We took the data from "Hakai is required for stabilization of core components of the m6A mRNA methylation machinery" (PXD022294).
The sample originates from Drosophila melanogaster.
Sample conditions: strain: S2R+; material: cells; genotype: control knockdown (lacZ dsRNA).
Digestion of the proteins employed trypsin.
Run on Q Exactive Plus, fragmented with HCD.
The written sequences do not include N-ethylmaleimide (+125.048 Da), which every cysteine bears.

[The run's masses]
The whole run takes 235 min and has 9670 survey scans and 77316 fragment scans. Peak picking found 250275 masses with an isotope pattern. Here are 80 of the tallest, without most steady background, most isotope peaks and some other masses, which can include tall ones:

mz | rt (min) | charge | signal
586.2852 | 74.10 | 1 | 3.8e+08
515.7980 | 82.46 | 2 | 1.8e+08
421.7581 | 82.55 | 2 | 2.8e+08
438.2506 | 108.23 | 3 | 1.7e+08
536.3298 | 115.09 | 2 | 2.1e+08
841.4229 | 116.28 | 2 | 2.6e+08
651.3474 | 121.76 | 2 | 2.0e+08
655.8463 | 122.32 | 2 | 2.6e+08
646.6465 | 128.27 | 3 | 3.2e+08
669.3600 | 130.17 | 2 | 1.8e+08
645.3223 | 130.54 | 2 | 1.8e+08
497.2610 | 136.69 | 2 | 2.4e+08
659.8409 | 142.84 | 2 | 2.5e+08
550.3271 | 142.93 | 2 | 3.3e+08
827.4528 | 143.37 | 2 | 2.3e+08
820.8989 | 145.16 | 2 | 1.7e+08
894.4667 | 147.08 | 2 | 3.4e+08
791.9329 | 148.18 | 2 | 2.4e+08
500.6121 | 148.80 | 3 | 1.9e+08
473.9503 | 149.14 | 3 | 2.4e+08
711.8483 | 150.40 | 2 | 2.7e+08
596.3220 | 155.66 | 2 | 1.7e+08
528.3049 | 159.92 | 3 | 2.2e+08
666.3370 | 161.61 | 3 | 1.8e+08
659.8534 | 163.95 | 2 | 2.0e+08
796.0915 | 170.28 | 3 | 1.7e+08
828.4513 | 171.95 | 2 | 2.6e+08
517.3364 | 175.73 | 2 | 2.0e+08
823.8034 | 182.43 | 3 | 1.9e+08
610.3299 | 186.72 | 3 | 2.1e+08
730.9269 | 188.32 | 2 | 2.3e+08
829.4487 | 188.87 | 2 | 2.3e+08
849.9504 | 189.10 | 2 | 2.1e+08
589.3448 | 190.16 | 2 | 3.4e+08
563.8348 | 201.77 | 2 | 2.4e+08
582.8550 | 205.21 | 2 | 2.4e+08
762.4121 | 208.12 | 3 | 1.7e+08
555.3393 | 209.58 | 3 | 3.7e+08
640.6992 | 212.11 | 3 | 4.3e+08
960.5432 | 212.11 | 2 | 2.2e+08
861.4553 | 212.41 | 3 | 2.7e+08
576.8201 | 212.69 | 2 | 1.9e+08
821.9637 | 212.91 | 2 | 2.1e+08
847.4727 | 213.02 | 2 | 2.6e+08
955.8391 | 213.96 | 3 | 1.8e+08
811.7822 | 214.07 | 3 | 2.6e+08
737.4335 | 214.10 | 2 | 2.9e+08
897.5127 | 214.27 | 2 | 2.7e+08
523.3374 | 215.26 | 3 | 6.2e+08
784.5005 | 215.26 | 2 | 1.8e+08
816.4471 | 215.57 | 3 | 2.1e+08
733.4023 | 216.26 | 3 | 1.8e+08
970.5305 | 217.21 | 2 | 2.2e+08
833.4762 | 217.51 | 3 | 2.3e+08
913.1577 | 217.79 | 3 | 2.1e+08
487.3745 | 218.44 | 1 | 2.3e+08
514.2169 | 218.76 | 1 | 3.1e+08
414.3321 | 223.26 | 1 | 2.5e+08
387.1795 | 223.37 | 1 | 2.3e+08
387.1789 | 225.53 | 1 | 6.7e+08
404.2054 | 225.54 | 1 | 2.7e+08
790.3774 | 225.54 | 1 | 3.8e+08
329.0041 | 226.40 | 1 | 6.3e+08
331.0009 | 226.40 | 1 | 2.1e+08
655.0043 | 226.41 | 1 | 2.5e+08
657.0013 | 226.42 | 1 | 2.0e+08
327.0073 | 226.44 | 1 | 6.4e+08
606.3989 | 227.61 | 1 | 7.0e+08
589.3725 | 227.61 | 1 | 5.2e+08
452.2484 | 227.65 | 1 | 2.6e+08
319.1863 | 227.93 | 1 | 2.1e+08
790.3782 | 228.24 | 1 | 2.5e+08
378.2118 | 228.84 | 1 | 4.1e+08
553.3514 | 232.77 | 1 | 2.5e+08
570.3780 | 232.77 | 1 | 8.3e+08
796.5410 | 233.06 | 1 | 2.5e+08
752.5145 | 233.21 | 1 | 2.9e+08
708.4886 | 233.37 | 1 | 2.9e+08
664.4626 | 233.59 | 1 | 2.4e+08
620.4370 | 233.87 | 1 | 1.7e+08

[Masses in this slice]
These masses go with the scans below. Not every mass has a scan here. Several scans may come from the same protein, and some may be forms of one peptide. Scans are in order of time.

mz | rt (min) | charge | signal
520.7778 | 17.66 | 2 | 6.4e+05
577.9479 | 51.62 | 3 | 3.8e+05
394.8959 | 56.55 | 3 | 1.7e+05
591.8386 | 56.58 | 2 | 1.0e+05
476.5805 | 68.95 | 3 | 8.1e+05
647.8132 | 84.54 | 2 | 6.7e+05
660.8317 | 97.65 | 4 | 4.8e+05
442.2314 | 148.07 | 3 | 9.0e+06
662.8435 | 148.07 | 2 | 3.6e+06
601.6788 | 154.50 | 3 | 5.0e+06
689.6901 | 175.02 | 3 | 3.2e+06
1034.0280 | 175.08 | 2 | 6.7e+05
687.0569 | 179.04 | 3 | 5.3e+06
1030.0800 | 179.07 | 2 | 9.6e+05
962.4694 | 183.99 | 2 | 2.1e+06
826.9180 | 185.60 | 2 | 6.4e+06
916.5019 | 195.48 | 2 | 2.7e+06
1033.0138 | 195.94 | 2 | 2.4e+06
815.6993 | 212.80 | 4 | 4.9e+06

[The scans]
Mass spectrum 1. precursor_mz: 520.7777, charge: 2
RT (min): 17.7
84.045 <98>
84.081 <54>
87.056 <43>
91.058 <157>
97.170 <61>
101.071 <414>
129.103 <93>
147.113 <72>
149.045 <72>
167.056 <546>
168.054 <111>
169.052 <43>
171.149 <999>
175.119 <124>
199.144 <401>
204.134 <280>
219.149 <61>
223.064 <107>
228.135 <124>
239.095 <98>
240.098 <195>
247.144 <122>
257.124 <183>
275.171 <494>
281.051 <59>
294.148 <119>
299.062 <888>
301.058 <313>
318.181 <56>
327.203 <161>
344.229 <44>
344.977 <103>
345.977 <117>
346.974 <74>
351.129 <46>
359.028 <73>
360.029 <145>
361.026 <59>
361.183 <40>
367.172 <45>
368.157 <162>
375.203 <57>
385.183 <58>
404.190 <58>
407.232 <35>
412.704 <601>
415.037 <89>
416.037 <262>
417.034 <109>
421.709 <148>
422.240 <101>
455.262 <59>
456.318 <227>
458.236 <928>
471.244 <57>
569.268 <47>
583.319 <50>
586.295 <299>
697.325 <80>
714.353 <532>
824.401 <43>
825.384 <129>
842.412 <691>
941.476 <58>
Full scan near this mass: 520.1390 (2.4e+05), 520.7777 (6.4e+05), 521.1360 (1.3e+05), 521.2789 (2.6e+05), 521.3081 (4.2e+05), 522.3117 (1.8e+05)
Peak annotations: y1 +R (175.119), y3 +GE (361.183), y4 +P (458.236), y5 +Q (586.295), y6 +Q (714.353), y7 +Q (842.412), y7 2+ (421.709), y8 +V (941.476), y8 2+ (471.244), b2 +VV (199.144), b3 +Q (327.203), b4 +Q (455.262), b5 +Q (583.319), y5-NH3 (569.268), y6-NH3 (697.325), y7-H2O (824.401), y7-NH3 (825.384), y7-H2O 2+ (412.704), a2 (171.149), int. VQ (228.135), int. QQ (257.124), int. QQQ (385.183), imm E-H2O (84.045), imm Q (101.071)
Match: VVQQQPGER (confidence 99%)
Protein: Unconventional myosin ID (Myo31DF, Q23978)

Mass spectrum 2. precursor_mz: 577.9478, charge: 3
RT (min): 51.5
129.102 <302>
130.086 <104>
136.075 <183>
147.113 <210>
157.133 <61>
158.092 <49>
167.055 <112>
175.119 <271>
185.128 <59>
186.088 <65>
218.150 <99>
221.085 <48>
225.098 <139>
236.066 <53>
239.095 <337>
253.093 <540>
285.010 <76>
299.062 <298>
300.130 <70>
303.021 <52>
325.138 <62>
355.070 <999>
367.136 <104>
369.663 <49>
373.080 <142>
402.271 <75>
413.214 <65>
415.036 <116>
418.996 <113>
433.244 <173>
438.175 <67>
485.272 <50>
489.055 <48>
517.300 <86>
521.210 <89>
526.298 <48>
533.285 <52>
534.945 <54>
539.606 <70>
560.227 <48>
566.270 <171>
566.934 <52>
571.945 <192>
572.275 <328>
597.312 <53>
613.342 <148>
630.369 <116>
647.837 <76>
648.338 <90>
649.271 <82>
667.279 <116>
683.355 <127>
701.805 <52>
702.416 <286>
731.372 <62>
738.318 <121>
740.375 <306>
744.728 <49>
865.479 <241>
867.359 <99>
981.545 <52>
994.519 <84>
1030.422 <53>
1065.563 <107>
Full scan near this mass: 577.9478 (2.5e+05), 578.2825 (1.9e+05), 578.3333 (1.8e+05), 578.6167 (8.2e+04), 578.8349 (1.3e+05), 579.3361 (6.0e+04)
Peak annotations: y1 +K (147.113), y2 +A (218.150), y4 +AL (402.271), y5 +D (517.300), y7 +GK (702.416), y8 +Y (865.479), y8 2+ (433.244), y9 +E (994.519), y10 +A (1065.563), y10 2+ (533.285), y11 2+ +Q (597.312), y12 2+ +T (647.837), y13 2+ +A (683.355), y14 2+ +N (740.375), y15 3+ +H (539.606), b2 +DH (253.093), b3 +N (367.136), b4 +A (438.175), b6 +TQ (667.279), b7 +A (738.318), b7 2+ (369.663), b8 +E (867.359), b9 +Y (1030.422), y1-H2O (129.102), y1-NH3 (130.086), y14-H2O 2+ (731.372), b5-H2O (521.210), b6-H2O (649.271), b6-H2O 2+ (325.138), a2 (225.098), precursor-H2O 3+ (571.945), precursor-NH3 3+ (572.275), int. AL-CO (157.133), int. NA-CO (158.092), int. AL (185.128), int. NA (186.088), imm Y (136.075), y12 2+ 13C (648.338)
Match: DHNATQAEYGKDALAK (confidence 99%)
Protein: Unconventional myosin ID (Myo31DF, Q23978)

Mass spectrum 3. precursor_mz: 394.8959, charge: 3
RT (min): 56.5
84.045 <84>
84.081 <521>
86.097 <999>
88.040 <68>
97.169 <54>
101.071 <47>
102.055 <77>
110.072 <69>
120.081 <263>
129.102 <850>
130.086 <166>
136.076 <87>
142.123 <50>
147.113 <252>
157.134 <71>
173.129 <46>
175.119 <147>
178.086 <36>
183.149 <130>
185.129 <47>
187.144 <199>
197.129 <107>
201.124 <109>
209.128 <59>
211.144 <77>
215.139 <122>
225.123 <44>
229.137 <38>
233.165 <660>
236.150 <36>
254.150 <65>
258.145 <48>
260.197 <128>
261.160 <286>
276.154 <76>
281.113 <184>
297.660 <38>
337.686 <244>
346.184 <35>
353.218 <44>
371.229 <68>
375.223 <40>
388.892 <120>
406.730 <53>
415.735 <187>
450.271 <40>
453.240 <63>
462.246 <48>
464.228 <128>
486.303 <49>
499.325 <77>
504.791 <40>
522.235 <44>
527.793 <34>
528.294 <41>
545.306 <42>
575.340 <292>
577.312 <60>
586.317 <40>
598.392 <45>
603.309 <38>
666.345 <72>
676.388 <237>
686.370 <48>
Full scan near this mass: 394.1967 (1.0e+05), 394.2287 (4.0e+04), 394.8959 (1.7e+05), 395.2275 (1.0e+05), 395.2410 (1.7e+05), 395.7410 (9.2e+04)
Peak annotations: y1 +K (147.113), y2 +L (260.197), y7 2+ (415.735), b2 +(-17.03)-QL (225.123), b3 +K (353.218), b4 +P (450.271), b6 +TD (666.345), b8 2+ +KE (462.246), y1-H2O (129.102), y1-NH3 (130.086), y3-H2O (371.229), y4-H2O (499.325), y7-H2O 2+ (406.730), b8-H2O 2+ (453.240), a1 (84.045), a2 (197.129), precursor-H2O 3+ (388.892), imm K-NH3 (84.081), imm L/I (86.097), imm D (88.040), imm Q (101.071), imm E (102.055)
Match: (-17.03)-QLKPTDKELK (confidence 99%)
Protein: Unconventional myosin ID (Myo31DF, Q23978)

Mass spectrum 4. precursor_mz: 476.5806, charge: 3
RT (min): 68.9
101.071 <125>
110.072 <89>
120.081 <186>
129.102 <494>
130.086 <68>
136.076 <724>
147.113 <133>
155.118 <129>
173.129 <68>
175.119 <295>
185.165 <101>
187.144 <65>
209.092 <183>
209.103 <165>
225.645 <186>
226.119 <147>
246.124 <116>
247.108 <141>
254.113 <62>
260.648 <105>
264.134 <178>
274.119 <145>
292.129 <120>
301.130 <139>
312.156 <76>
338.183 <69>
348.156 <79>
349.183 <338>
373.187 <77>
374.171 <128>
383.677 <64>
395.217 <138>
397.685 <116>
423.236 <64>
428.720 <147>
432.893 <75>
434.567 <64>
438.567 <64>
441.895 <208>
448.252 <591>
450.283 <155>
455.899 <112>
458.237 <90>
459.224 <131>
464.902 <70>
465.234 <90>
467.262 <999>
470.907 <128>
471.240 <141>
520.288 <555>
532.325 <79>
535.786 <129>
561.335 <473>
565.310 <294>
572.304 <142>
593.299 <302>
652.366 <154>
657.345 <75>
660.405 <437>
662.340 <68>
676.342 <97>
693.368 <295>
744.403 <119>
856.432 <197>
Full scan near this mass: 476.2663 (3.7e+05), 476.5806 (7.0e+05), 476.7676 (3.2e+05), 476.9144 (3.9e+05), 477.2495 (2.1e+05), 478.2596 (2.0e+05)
Peak annotations: y1 +R (175.119), y3 +FK (450.283), y3 2+ (225.645), y4 +D (565.310), y5 +Q (693.368), y6 +Y (856.432), y6 2+ (428.720), y8 2+ +TL (535.786), y9 2+ +D (593.299), y10 2+ +K (657.345), y10 3+ (438.567), b4 (459.224), b5 +L (572.304), y5-NH3 (676.342), y5-H2O 2+ (338.183), b2-NH3 (226.119), precursor-NH3 3+ (470.907), imm Q (101.071), imm F (120.081), imm Y (136.076), precursor-NH3 3+ 13C (471.240)
Match: NKDTLYQDFKR (confidence 99%)
Protein: Unconventional myosin ID (Myo31DF, Q23978)

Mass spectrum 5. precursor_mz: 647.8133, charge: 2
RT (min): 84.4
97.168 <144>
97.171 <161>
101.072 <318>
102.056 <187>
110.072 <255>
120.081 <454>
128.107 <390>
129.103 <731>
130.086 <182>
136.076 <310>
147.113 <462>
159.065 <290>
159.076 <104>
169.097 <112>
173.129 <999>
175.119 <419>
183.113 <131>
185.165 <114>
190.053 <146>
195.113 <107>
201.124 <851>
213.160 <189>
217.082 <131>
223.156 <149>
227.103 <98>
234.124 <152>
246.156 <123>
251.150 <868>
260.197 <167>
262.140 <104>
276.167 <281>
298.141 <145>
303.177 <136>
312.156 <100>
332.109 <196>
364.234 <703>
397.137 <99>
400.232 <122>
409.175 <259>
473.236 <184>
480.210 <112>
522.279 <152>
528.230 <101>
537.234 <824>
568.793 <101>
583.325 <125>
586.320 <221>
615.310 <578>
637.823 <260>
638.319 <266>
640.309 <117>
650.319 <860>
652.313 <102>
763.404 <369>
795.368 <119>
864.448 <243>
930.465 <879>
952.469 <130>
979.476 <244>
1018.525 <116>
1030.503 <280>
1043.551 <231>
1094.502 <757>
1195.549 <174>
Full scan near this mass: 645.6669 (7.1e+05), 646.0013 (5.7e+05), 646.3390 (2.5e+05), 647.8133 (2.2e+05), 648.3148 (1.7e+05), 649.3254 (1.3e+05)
Peak annotations: y1 +K (147.113), y2 +D (262.140), y3 +M(+15.99) (409.175), y4 +A (480.210), y5 +G (537.234), y6 +L (650.319), y7 +L (763.404), y8 +T (864.448), y9 +D (979.476), y10 +D (1094.502), y11 +T (1195.549), b2 +VT (201.124), y1-H2O (129.103), y1-NH3 (130.086), y5-CH4SO (473.236), y6-CH4SO (586.320), y10-CH4SO (1030.503), b2-H2O (183.113), b3-H2O (298.141), a2 (173.129), int. TDD (332.109)
Match: VTDDTLLGAM(+15.99)DK (confidence 99%)
Protein: Unconventional myosin ID (Myo31DF, Q23978)

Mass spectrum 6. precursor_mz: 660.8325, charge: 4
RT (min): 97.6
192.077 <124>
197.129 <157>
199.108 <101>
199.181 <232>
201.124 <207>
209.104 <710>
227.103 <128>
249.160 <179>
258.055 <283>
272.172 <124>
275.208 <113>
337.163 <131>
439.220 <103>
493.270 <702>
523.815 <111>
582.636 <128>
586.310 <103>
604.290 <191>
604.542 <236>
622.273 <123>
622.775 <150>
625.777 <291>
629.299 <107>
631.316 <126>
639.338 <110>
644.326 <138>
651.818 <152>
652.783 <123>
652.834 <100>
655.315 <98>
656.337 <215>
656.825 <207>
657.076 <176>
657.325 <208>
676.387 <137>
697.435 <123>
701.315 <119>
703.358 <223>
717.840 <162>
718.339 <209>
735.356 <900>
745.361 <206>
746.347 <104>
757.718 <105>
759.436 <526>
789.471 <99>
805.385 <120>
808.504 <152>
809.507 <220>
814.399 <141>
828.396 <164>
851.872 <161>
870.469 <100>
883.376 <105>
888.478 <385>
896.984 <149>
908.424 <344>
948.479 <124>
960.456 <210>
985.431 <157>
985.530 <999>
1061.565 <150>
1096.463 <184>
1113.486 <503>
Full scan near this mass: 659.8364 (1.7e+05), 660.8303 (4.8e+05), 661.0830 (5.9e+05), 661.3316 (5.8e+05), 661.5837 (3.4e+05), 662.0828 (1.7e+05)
Peak annotations: y2 +KK (275.208), y7 (759.436), y8 +E (888.478), y9 +P (985.530), y9 2+ (493.270), y10 2+ +W (586.310), y21 3+ (805.385), y21 4+ (604.290), b13 2+ (735.356), b14 2+ +W (828.396), y8-H2O (870.469), y16-NH3 2+ (908.424), b12-H2O 2+ (652.834), a2 (199.181), y21 4+ 13C (604.542)
Match: LLHNSKDANLSEM(+15.99)WPEGAQDIKK (confidence 90%)
Protein: Unconventional myosin ID (Myo31DF, Q23978)

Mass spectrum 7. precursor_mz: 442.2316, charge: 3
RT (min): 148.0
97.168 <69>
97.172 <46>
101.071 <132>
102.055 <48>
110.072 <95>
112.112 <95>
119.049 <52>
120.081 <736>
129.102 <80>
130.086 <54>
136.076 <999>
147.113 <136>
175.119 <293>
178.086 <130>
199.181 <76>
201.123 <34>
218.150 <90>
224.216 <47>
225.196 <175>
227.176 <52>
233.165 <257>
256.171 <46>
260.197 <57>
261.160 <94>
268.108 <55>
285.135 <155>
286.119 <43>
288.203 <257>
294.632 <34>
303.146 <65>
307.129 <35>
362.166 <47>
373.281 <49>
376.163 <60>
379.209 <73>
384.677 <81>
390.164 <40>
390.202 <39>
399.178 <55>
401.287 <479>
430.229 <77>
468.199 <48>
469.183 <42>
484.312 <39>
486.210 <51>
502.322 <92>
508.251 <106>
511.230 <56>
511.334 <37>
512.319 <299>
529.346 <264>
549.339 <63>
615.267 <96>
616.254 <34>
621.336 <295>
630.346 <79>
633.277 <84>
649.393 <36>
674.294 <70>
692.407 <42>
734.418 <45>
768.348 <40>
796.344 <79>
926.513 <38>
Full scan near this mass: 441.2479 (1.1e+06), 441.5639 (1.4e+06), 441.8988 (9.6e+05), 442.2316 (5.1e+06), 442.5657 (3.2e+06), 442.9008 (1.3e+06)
Peak annotations: y1 +R (175.119), y2 +L (288.203), y3 +L (401.287), y4 +Q (529.346), y5 +Y (692.407), y7 +SF (926.513), b3 +NFH (399.178), b4 +S (486.210), b5 +F (633.277), b6 +Y (796.344), y4-H2O (511.334), y4-NH3 (512.319), b4-H2O (468.199), b4-NH3 (469.183), b5-H2O (615.267), b5-NH3 (616.254), b6-NH3 2+ (390.164), a6 (768.348), int. LL-CO (199.181), int. LL (227.176), imm Q (101.071), imm H (110.072), imm F (120.081), imm Y (136.076)
Match: NFHSFYQLLR (confidence 99%)
Protein: Unconventional myosin ID (Myo31DF, Q23978)
Looks chimeric with: FHPEYFELIK (3+), giving y1 (147.113), y2 (260.197), b2 (285.135), y3 (373.281), y4 (502.322), b4 (511.230), y5 (649.393), b5 (674.294)

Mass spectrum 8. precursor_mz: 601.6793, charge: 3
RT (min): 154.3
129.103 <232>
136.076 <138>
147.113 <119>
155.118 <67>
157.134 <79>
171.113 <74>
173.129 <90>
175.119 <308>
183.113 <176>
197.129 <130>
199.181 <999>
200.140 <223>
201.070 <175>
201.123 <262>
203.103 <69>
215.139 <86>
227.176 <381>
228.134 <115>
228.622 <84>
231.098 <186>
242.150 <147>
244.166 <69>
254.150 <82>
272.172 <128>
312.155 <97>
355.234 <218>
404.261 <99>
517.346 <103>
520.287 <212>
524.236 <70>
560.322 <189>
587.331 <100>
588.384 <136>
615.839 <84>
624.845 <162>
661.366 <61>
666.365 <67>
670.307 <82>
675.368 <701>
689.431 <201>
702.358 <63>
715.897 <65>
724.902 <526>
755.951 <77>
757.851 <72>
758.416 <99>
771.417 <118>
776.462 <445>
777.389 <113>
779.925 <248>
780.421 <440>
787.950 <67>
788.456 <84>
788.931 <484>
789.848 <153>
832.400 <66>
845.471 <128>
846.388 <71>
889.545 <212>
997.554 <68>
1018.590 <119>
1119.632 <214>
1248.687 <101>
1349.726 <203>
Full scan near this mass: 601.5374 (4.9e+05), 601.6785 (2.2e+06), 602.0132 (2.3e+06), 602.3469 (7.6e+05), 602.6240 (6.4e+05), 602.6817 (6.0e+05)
Peak annotations: y1 +R (175.119), y3 +TK (404.261), y4 +L (517.346), y5 +A (588.384), y6 +T (689.431), y7 +S (776.462), y8 +L (889.545), y9 +E (1018.590), y10 +T (1119.632), y10 2+ (560.322), y11 +E (1248.687), y11 2+ (624.845), y12 +T (1349.726), y12 2+ (675.368), y13 2+ +V (724.902), y14 2+ +Q (788.931), y15 2+ +L (845.471), b2 +LL (227.176), b3 +Q (355.234), y11-H2O 2+ (615.839), y12-H2O 2+ (666.365), y13-H2O 2+ (715.897), y14-H2O 2+ (779.925), y14-NH3 2+ (780.421), a2 (199.181), int. VT-CO (173.129), int. VT-H2O (183.113), int. LT-H2O (197.129), int. QV-CO (200.140), int. VT (201.123), int. TE-CO (203.103), int. LT (215.139), int. QV (228.134), int. TE (231.098), int. LQ (242.150)
Match: LLQVTETELSTALTKR (confidence 99%)
Protein: Unconventional myosin ID (Myo31DF, Q23978)

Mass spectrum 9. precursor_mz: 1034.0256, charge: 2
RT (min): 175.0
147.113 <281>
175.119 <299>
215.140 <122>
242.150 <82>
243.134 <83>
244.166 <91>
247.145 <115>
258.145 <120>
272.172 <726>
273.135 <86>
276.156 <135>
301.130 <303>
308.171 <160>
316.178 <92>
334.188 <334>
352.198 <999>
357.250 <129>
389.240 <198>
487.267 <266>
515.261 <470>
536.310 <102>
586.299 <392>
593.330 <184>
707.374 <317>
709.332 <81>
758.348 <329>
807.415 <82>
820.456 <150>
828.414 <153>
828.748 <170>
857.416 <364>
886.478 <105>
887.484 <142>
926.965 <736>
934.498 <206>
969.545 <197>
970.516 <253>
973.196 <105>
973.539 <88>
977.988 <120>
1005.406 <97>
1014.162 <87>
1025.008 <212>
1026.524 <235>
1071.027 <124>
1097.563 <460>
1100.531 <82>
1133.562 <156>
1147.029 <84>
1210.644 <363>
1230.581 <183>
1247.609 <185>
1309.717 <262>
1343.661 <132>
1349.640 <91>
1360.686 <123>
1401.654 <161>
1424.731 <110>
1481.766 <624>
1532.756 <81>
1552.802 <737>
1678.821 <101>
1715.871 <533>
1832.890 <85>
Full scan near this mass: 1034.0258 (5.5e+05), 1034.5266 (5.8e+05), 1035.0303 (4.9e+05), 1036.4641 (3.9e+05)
Peak annotations: y1 +K (147.113), y2 +E (276.156), y3 +I (389.240), y4 +F (536.310), y5 +G (593.330), y6 +N (707.374), y7 +I (820.456), y8 +N (934.498), y9 +Y (1097.563), y10 +I (1210.644), y11 +V (1309.717), y12 +D (1424.731), y13 +G (1481.766), y14 +A (1552.802), y15 +Y (1715.871), y16 2+ +H (926.965), b2 +IT (215.140), b3 +H (352.198), b4 +Y (515.261), b5 +A (586.299), b7 +GD (758.348), b8 +V (857.416), b10 +IY (1133.562), b11 +N (1247.609), b12 +I (1360.686), b15 +NGF (1678.821), y2-H2O (258.145), b3-H2O (334.188), b11-NH3 (1230.581), b12-NH3 (1343.661), a4 (487.267), int. IE (243.134), int. HY-CO (273.135), int. HY (301.130)
Match: ITHYAGDVIYNINGFIEK (confidence 90%)
Protein: Unconventional myosin ID (Myo31DF, Q23978)

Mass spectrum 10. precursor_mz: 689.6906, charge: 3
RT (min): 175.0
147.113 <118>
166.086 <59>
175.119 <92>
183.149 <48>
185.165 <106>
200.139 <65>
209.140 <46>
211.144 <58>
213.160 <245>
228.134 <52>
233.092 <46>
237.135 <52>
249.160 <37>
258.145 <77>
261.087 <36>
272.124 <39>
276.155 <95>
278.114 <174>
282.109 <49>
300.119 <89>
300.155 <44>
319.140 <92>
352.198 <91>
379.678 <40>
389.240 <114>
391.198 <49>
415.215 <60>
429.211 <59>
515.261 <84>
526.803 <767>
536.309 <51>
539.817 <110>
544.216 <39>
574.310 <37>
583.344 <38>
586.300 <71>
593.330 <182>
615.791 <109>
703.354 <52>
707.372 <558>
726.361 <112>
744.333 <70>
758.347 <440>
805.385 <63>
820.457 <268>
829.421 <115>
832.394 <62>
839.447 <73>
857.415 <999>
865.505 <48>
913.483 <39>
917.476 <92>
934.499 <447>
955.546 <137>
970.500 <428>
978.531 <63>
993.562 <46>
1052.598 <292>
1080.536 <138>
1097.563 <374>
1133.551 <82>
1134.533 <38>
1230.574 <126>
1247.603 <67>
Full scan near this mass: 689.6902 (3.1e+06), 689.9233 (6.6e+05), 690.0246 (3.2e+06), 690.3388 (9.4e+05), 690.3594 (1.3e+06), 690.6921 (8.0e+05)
Same neutral mass as scan 9, in a different charge state and at about the same time. Shared peaks include scan 9's y2, y3, y4, y5, y6, y7, y8 and y9.
Peak annotations: y1 +K (147.113), y2 +E (276.155), y3 +I (389.240), y4 +F (536.309), y5 +G (593.330), y6 +N (707.372), y7 +I (820.457), y8 +N (934.499), y9 +Y (1097.563), b3 +ITH (352.198), b4 +Y (515.261), b5 +A (586.300), b7 +GD (758.347), b7 2+ (379.678), b8 +V (857.415), b8 2+ (429.211), b9 +I (970.500), b11 +YN (1247.603), y2-H2O (258.145), y8-NH3 (917.476), y9-NH3 (1080.536), b11-NH3 (1230.574), b11-NH3 2+ (615.791), a8 (829.421), int. VI-CO (185.165), int. NI-CO (200.139), int. VI (213.160), int. NI (228.134), int. GDV (272.124), int. YN (278.114), int. NGF (319.140), int. IYN (391.198)
Match: ITHYAGDVIYNINGFIEK (confidence 99%)
Protein: Unconventional myosin ID (Myo31DF, Q23978)
Looks chimeric with: HVINFDLPSDVEEYVHR (3+), giving y1 (175.119), b2 (237.135), y4 (574.310), y5 (703.354), b6 (726.361), y6 (832.394), b7 (839.447)

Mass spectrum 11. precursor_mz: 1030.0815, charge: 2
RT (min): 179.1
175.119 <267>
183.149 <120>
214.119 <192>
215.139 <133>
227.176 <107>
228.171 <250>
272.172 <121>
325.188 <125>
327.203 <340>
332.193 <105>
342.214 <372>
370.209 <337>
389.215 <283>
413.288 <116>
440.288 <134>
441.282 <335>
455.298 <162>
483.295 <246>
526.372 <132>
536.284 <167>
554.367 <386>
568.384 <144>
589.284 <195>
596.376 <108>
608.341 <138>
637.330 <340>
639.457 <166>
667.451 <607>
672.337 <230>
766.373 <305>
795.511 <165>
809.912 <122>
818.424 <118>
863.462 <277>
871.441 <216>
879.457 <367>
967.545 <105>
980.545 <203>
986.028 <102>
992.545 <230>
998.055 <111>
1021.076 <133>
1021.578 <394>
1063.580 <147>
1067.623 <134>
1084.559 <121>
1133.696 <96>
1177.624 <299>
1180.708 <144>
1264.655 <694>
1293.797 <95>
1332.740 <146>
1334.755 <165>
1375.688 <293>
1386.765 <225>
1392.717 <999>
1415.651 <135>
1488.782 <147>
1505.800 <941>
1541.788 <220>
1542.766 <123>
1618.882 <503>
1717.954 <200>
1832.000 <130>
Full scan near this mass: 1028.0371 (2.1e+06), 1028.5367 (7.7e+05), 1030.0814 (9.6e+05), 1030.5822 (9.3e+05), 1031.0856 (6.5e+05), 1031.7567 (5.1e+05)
Peak annotations: y3 +NAK (332.193), y4 +G (389.215), y5 +F (536.284), y6 +T (637.330), y7 +E (766.373), y8 +L (879.457), y9 +I (992.545), y10 +A (1063.580), y11 +N (1177.624), y12 +S (1264.655), y13 +Q (1392.717), y14 +I (1505.800), y15 +L (1618.882), y16 +V (1717.954), y17 +N (1832.000), y18 2+ +K (980.545), b2 +VK (228.171), b3 +N (342.214), b4 +V (441.282), b5 +L (554.367), b6 +I (667.451), b7 +Q (795.511), b10 +SNA (1067.623), b11 +I (1180.708), b12 +L (1293.797), y13-NH3 (1375.688), y14-NH3 (1488.782), b3-NH3 (325.188), a4 (413.288), a5 (526.372), a6 (639.457), precursor-H2O 2+ (1021.076), precursor-NH3 2+ (1021.578), int. NV (214.119), int. LI (227.176), int. NVL (327.203), int. NVLI (440.288), int. KNVL (455.298)
Match: VKNVLIQSNAILETFGNAK (confidence 99%)
Protein: Unconventional myosin ID (Myo31DF, Q23978)

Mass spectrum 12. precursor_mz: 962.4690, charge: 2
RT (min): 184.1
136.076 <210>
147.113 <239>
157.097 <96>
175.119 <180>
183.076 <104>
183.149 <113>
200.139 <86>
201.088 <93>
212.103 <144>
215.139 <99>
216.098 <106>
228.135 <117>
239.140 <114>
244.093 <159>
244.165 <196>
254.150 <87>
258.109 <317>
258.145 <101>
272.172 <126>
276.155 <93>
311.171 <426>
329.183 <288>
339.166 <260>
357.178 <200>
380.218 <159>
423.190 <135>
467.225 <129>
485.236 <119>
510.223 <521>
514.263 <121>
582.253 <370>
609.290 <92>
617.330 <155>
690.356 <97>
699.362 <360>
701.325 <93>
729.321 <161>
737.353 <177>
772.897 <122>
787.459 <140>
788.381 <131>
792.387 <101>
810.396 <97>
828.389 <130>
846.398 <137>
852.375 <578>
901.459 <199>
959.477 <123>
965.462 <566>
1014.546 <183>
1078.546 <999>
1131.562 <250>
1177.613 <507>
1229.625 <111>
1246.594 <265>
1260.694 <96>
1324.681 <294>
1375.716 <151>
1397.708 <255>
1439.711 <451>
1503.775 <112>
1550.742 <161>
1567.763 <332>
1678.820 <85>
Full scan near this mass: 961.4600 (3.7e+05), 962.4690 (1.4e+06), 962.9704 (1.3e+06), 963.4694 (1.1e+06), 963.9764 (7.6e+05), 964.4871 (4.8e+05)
Peak annotations: y1 +K (147.113), y2 +E (276.155), y3 +M(+15.99) (423.190), y4 +S (510.223), y5 +V (609.290), y6 +Q (737.353), y7 +D (852.375), y8 +L (965.462), y9 +L (1078.546), y10 +V (1177.613), y11 +F (1324.681), y12 +D (1439.711), y13 +Q (1567.763), b2 +EA (201.088), b3 +G (258.109), b4 +V (357.178), b5 +Q (485.236), b8 +DFV (846.398), b9 +L (959.477), y2-H2O (258.145), y7-CH4SO (788.381), y8-CH4SO (901.459), y9-CH4SO (1014.546), y12-CH4SO (1375.716), y13-CH4SO (1503.775), y13-NH3 (1550.742), b2-H2O (183.076), b4-H2O (339.166), b5-H2O (467.225), b6-H2O (582.253), b7-H2O (729.321), b8-H2O (828.389), b13-NH3 (1397.708), a4 (329.183), int. GV (157.097), int. VQ-CO (200.139), int. QD-CO (216.098), int. VQ (228.135), int. QD (244.093)
Match: EAGVQDFVLLDQVSM(+15.99)EK (confidence 99%)
Protein: Unconventional myosin ID (Myo31DF, Q23978)

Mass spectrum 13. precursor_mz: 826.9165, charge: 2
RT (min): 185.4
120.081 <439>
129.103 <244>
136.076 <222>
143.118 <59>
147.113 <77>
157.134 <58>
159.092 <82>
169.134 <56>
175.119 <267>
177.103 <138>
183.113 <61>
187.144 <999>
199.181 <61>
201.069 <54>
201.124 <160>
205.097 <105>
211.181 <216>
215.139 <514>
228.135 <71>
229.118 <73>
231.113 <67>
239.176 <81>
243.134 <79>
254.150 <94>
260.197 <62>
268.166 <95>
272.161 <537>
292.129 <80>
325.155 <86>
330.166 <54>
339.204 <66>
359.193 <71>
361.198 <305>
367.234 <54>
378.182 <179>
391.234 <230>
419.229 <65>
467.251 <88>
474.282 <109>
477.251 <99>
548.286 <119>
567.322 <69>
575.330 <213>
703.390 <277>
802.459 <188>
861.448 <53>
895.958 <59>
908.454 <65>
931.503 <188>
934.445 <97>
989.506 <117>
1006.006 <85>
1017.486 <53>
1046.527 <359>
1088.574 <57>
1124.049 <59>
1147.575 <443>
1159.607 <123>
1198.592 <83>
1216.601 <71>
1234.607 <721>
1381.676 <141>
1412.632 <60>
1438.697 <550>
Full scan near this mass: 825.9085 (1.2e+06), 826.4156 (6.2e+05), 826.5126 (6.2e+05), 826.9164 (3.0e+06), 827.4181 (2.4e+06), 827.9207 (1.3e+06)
Peak annotations: y1 +R (175.119), y2 +W (361.198), y3 +I (474.282), y4 +T (575.330), y5 +Q (703.390), y6 +V (802.459), y7 +E (931.503), y8 +D (1046.527), y9 +T (1147.575), y10 +S (1234.607), y11 +F (1381.676), y12 +G (1438.697), b2 +TL (215.139), b3 +G (272.161), b4 +F (419.229), y10-H2O (1216.601), b3-H2O (254.150), a2 (187.144), a4 (391.234), int. GF-CO (177.103), int. EV-CO (201.124), int. GF (205.097), int. VQ (228.135), int. EV (229.118), int. GFS (292.129), imm F (120.081), imm W (159.092)
Match: TLGFSTDEVQTIWR (confidence 99%)
Protein: Unconventional myosin ID (Myo31DF, Q23978)

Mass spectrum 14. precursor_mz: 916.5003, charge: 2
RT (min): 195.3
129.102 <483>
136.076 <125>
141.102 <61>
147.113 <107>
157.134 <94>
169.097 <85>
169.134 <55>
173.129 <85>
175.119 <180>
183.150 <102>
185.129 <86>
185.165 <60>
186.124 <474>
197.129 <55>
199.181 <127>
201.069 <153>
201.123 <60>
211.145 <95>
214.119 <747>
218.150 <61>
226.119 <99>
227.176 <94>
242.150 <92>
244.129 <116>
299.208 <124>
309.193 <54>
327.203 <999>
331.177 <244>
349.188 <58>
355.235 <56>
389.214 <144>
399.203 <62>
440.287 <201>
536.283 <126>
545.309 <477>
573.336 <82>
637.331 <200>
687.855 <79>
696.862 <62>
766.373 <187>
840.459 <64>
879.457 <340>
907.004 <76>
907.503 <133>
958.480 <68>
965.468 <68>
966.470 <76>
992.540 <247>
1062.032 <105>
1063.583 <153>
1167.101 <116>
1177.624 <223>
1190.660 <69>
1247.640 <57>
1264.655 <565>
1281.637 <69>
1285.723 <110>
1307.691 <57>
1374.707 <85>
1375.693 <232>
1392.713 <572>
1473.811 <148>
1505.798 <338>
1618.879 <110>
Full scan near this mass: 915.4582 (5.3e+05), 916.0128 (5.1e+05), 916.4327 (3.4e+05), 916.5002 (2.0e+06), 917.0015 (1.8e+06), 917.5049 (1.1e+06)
Against scan 11, the neutral mass is about 227.16 Da lighter. The peaks in common include scan 11's y8, y9, y10, y11, y12, y13, y14 and y15. Moved by the same mass: that scan's b4 to 214.119 (b2 here), b5 to 327.203 (b3 here), b6 to 440.287 (b4 here), b10 to 840.459 (b8 here).
Peak annotations: y1 +K (147.113), y2 +A (218.150), y4 +GN (389.214), y5 +F (536.283), y6 +T (637.331), y7 +E (766.373), y8 +L (879.457), y9 +I (992.540), y10 +A (1063.583), y11 +N (1177.624), y12 +S (1264.655), y13 +Q (1392.713), y13 2+ (696.862), y14 +I (1505.798), y15 +L (1618.879), b2 +NV (214.119), b3 +L (327.203), b4 +I (440.287), b8 (840.459), y1-H2O (129.102), y2-NH3 (201.123), y13-H2O (1374.707), y13-NH3 (1375.693), y13-H2O 2+ (687.855), b3-H2O (309.193), a2 (186.124), a3 (299.208), precursor-H2O 2+ (907.503), int. AI-CO (157.134), int. AI (185.129), int. LI-CO (199.181), int. LI (227.176), int. IQ (242.150), int. LIQ (355.235)
Match: NVLIQSNAILETFGNAK (confidence 99%)
Protein: Unconventional myosin ID (Myo31DF, Q23978)

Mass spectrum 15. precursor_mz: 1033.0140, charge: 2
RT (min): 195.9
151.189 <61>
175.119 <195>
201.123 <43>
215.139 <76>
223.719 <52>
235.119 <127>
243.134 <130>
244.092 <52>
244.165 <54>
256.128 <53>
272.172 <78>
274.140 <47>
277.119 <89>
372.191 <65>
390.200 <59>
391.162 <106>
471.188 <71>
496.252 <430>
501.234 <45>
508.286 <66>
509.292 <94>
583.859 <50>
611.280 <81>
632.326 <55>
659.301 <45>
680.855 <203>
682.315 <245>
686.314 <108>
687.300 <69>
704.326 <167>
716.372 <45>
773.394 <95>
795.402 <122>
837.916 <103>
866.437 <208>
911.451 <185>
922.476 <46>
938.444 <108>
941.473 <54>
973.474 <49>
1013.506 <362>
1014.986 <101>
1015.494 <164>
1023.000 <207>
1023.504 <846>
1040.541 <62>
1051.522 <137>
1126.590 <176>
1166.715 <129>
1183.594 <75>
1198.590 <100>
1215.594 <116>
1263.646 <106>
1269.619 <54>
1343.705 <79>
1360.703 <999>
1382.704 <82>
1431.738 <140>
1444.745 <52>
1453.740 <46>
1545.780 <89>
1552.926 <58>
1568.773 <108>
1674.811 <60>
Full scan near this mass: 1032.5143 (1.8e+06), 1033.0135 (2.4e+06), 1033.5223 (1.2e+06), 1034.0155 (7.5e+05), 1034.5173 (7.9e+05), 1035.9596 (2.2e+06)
Peak annotations: y1 +R (175.119), y4 +SAY (496.252), y5 +D (611.280), y6 +A (682.315), y7 +I (795.402), y8 +A (866.437), y9 +F (1013.506), y10 +L (1126.590), y11 +H (1263.646), y11 2+ (632.326), y12 +P (1360.703), y12 2+ (680.855), y13 +A (1431.738), y13 2+ (716.372), y14 +N (1545.780), y14 2+ (773.394), y15 +E (1674.811), y15 2+ (837.916), y16 2+ +F (911.451), b2 +EL (243.134), b3 +F (390.200), b6 +ENA (704.326), b8 +PH (938.444), b9 +L (1051.522), b10 +F (1198.590), b11 +A (1269.619), b12 +I (1382.704), b13 +A (1453.740), b14 +D (1568.773), b3-H2O (372.191), b4-H2O (501.234), b6-H2O (686.314), b6-NH3 (687.300), a2 (215.139), precursor-H2O 2+ (1023.504), int. PH (235.119), int. EN (244.092), int. FE (277.119), int. FEN (391.162)
Match: ELFENAPHLFAIADSAYR via the M+1 peak (confidence 99%)
Protein: Unconventional myosin ID (Myo31DF, Q23978)

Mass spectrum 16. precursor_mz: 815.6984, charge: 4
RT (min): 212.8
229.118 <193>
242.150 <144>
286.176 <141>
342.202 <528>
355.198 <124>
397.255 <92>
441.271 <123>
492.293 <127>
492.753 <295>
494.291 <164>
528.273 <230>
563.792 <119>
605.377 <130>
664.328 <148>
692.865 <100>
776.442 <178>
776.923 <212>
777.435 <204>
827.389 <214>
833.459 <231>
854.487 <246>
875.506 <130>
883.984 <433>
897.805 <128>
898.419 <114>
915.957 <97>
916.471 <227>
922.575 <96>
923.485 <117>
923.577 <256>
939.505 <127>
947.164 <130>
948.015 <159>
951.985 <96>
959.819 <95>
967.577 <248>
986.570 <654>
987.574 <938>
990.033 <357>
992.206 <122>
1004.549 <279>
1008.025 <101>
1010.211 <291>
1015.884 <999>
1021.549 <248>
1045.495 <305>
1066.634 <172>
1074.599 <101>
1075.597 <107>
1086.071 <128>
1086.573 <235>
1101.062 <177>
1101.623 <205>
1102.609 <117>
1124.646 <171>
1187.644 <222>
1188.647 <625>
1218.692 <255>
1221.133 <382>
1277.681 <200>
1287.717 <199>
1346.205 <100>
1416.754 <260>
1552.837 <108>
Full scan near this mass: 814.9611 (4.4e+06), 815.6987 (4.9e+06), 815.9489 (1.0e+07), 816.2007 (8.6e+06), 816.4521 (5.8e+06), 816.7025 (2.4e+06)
Peak annotations: y3 +HLK (397.255), y7 (854.487), y8 +I (967.577), y9 +V (1066.634), y13 (1552.837), y13 2+ (776.923), y14 2+ +I (833.459), y15 2+ +T (883.984), y16 2+ +Q (948.015), y17 2+ +F (1021.549), y18 2+ +E (1086.071), y21 2+ +GNV (1221.133), y22 2+ +L (1277.681), y23 2+ +H (1346.205), y23 3+ (897.805), y26 3+ +AVL (992.206), y27 3+ +A (1015.884), b3 +TIA (286.176), b12 (1218.692), y16-NH3 2+ (939.505), int. AAV (242.150), y18 2+ 13C (1086.573)
Match: TIAAVLHLGNVEFQTIEDELVISNKQHLK (confidence 99%)
Protein: Unconventional myosin ID (Myo31DF, Q23978)
Looks chimeric with: IVEVSNPIIM(+15.99)DLLR (2+), giving b3 (342.202), b4 (441.271), y8 (986.570), y10 (1187.644)

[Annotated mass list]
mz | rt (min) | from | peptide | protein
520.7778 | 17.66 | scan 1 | VVQQQPGER | Myo31DF
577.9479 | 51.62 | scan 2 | DHNATQAEYGKDALAK | Myo31DF
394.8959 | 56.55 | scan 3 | (-17.03)-QLKPTDKELK | Myo31DF
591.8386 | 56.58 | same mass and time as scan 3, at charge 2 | (-17.03)-QLKPTDKELK | Myo31DF
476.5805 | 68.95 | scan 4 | NKDTLYQDFKR | Myo31DF
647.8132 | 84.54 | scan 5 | VTDDTLLGAM(+15.99)DK | Myo31DF
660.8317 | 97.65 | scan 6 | LLHNSKDANLSEM(+15.99)WPEGAQDIKK | Myo31DF
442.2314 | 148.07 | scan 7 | NFHSFYQLLR | Myo31DF
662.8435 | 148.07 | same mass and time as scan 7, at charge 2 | NFHSFYQLLR | Myo31DF
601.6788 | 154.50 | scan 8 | LLQVTETELSTALTKR | Myo31DF
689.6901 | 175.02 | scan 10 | ITHYAGDVIYNINGFIEK | Myo31DF
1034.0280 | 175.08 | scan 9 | ITHYAGDVIYNINGFIEK | Myo31DF
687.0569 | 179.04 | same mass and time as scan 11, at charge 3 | VKNVLIQSNAILETFGNAK | Myo31DF
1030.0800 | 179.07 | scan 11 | VKNVLIQSNAILETFGNAK | Myo31DF
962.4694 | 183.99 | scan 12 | EAGVQDFVLLDQVSM(+15.99)EK | Myo31DF
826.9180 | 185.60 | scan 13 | TLGFSTDEVQTIWR | Myo31DF
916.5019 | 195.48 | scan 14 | NVLIQSNAILETFGNAK | Myo31DF
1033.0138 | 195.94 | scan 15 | ELFENAPHLFAIADSAYR via the M+1 peak | Myo31DF
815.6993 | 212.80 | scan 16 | TIAAVLHLGNVEFQTIEDELVISNKQHLK | Myo31DF

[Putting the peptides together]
- Scans 1, 2, 3, 4, 5, 6, 7, 8, 9, 10, 11, 12, 13, 14, 15 and 16: 15 peptides of Unconventional myosin ID (Myo31DF, Q23978). These scans cover residues 6-22, 68-85, 132-150, 189-207, 252-294, 299-314, 326-341, 461-472, 484-493 and 500-551 of its 1011 residues.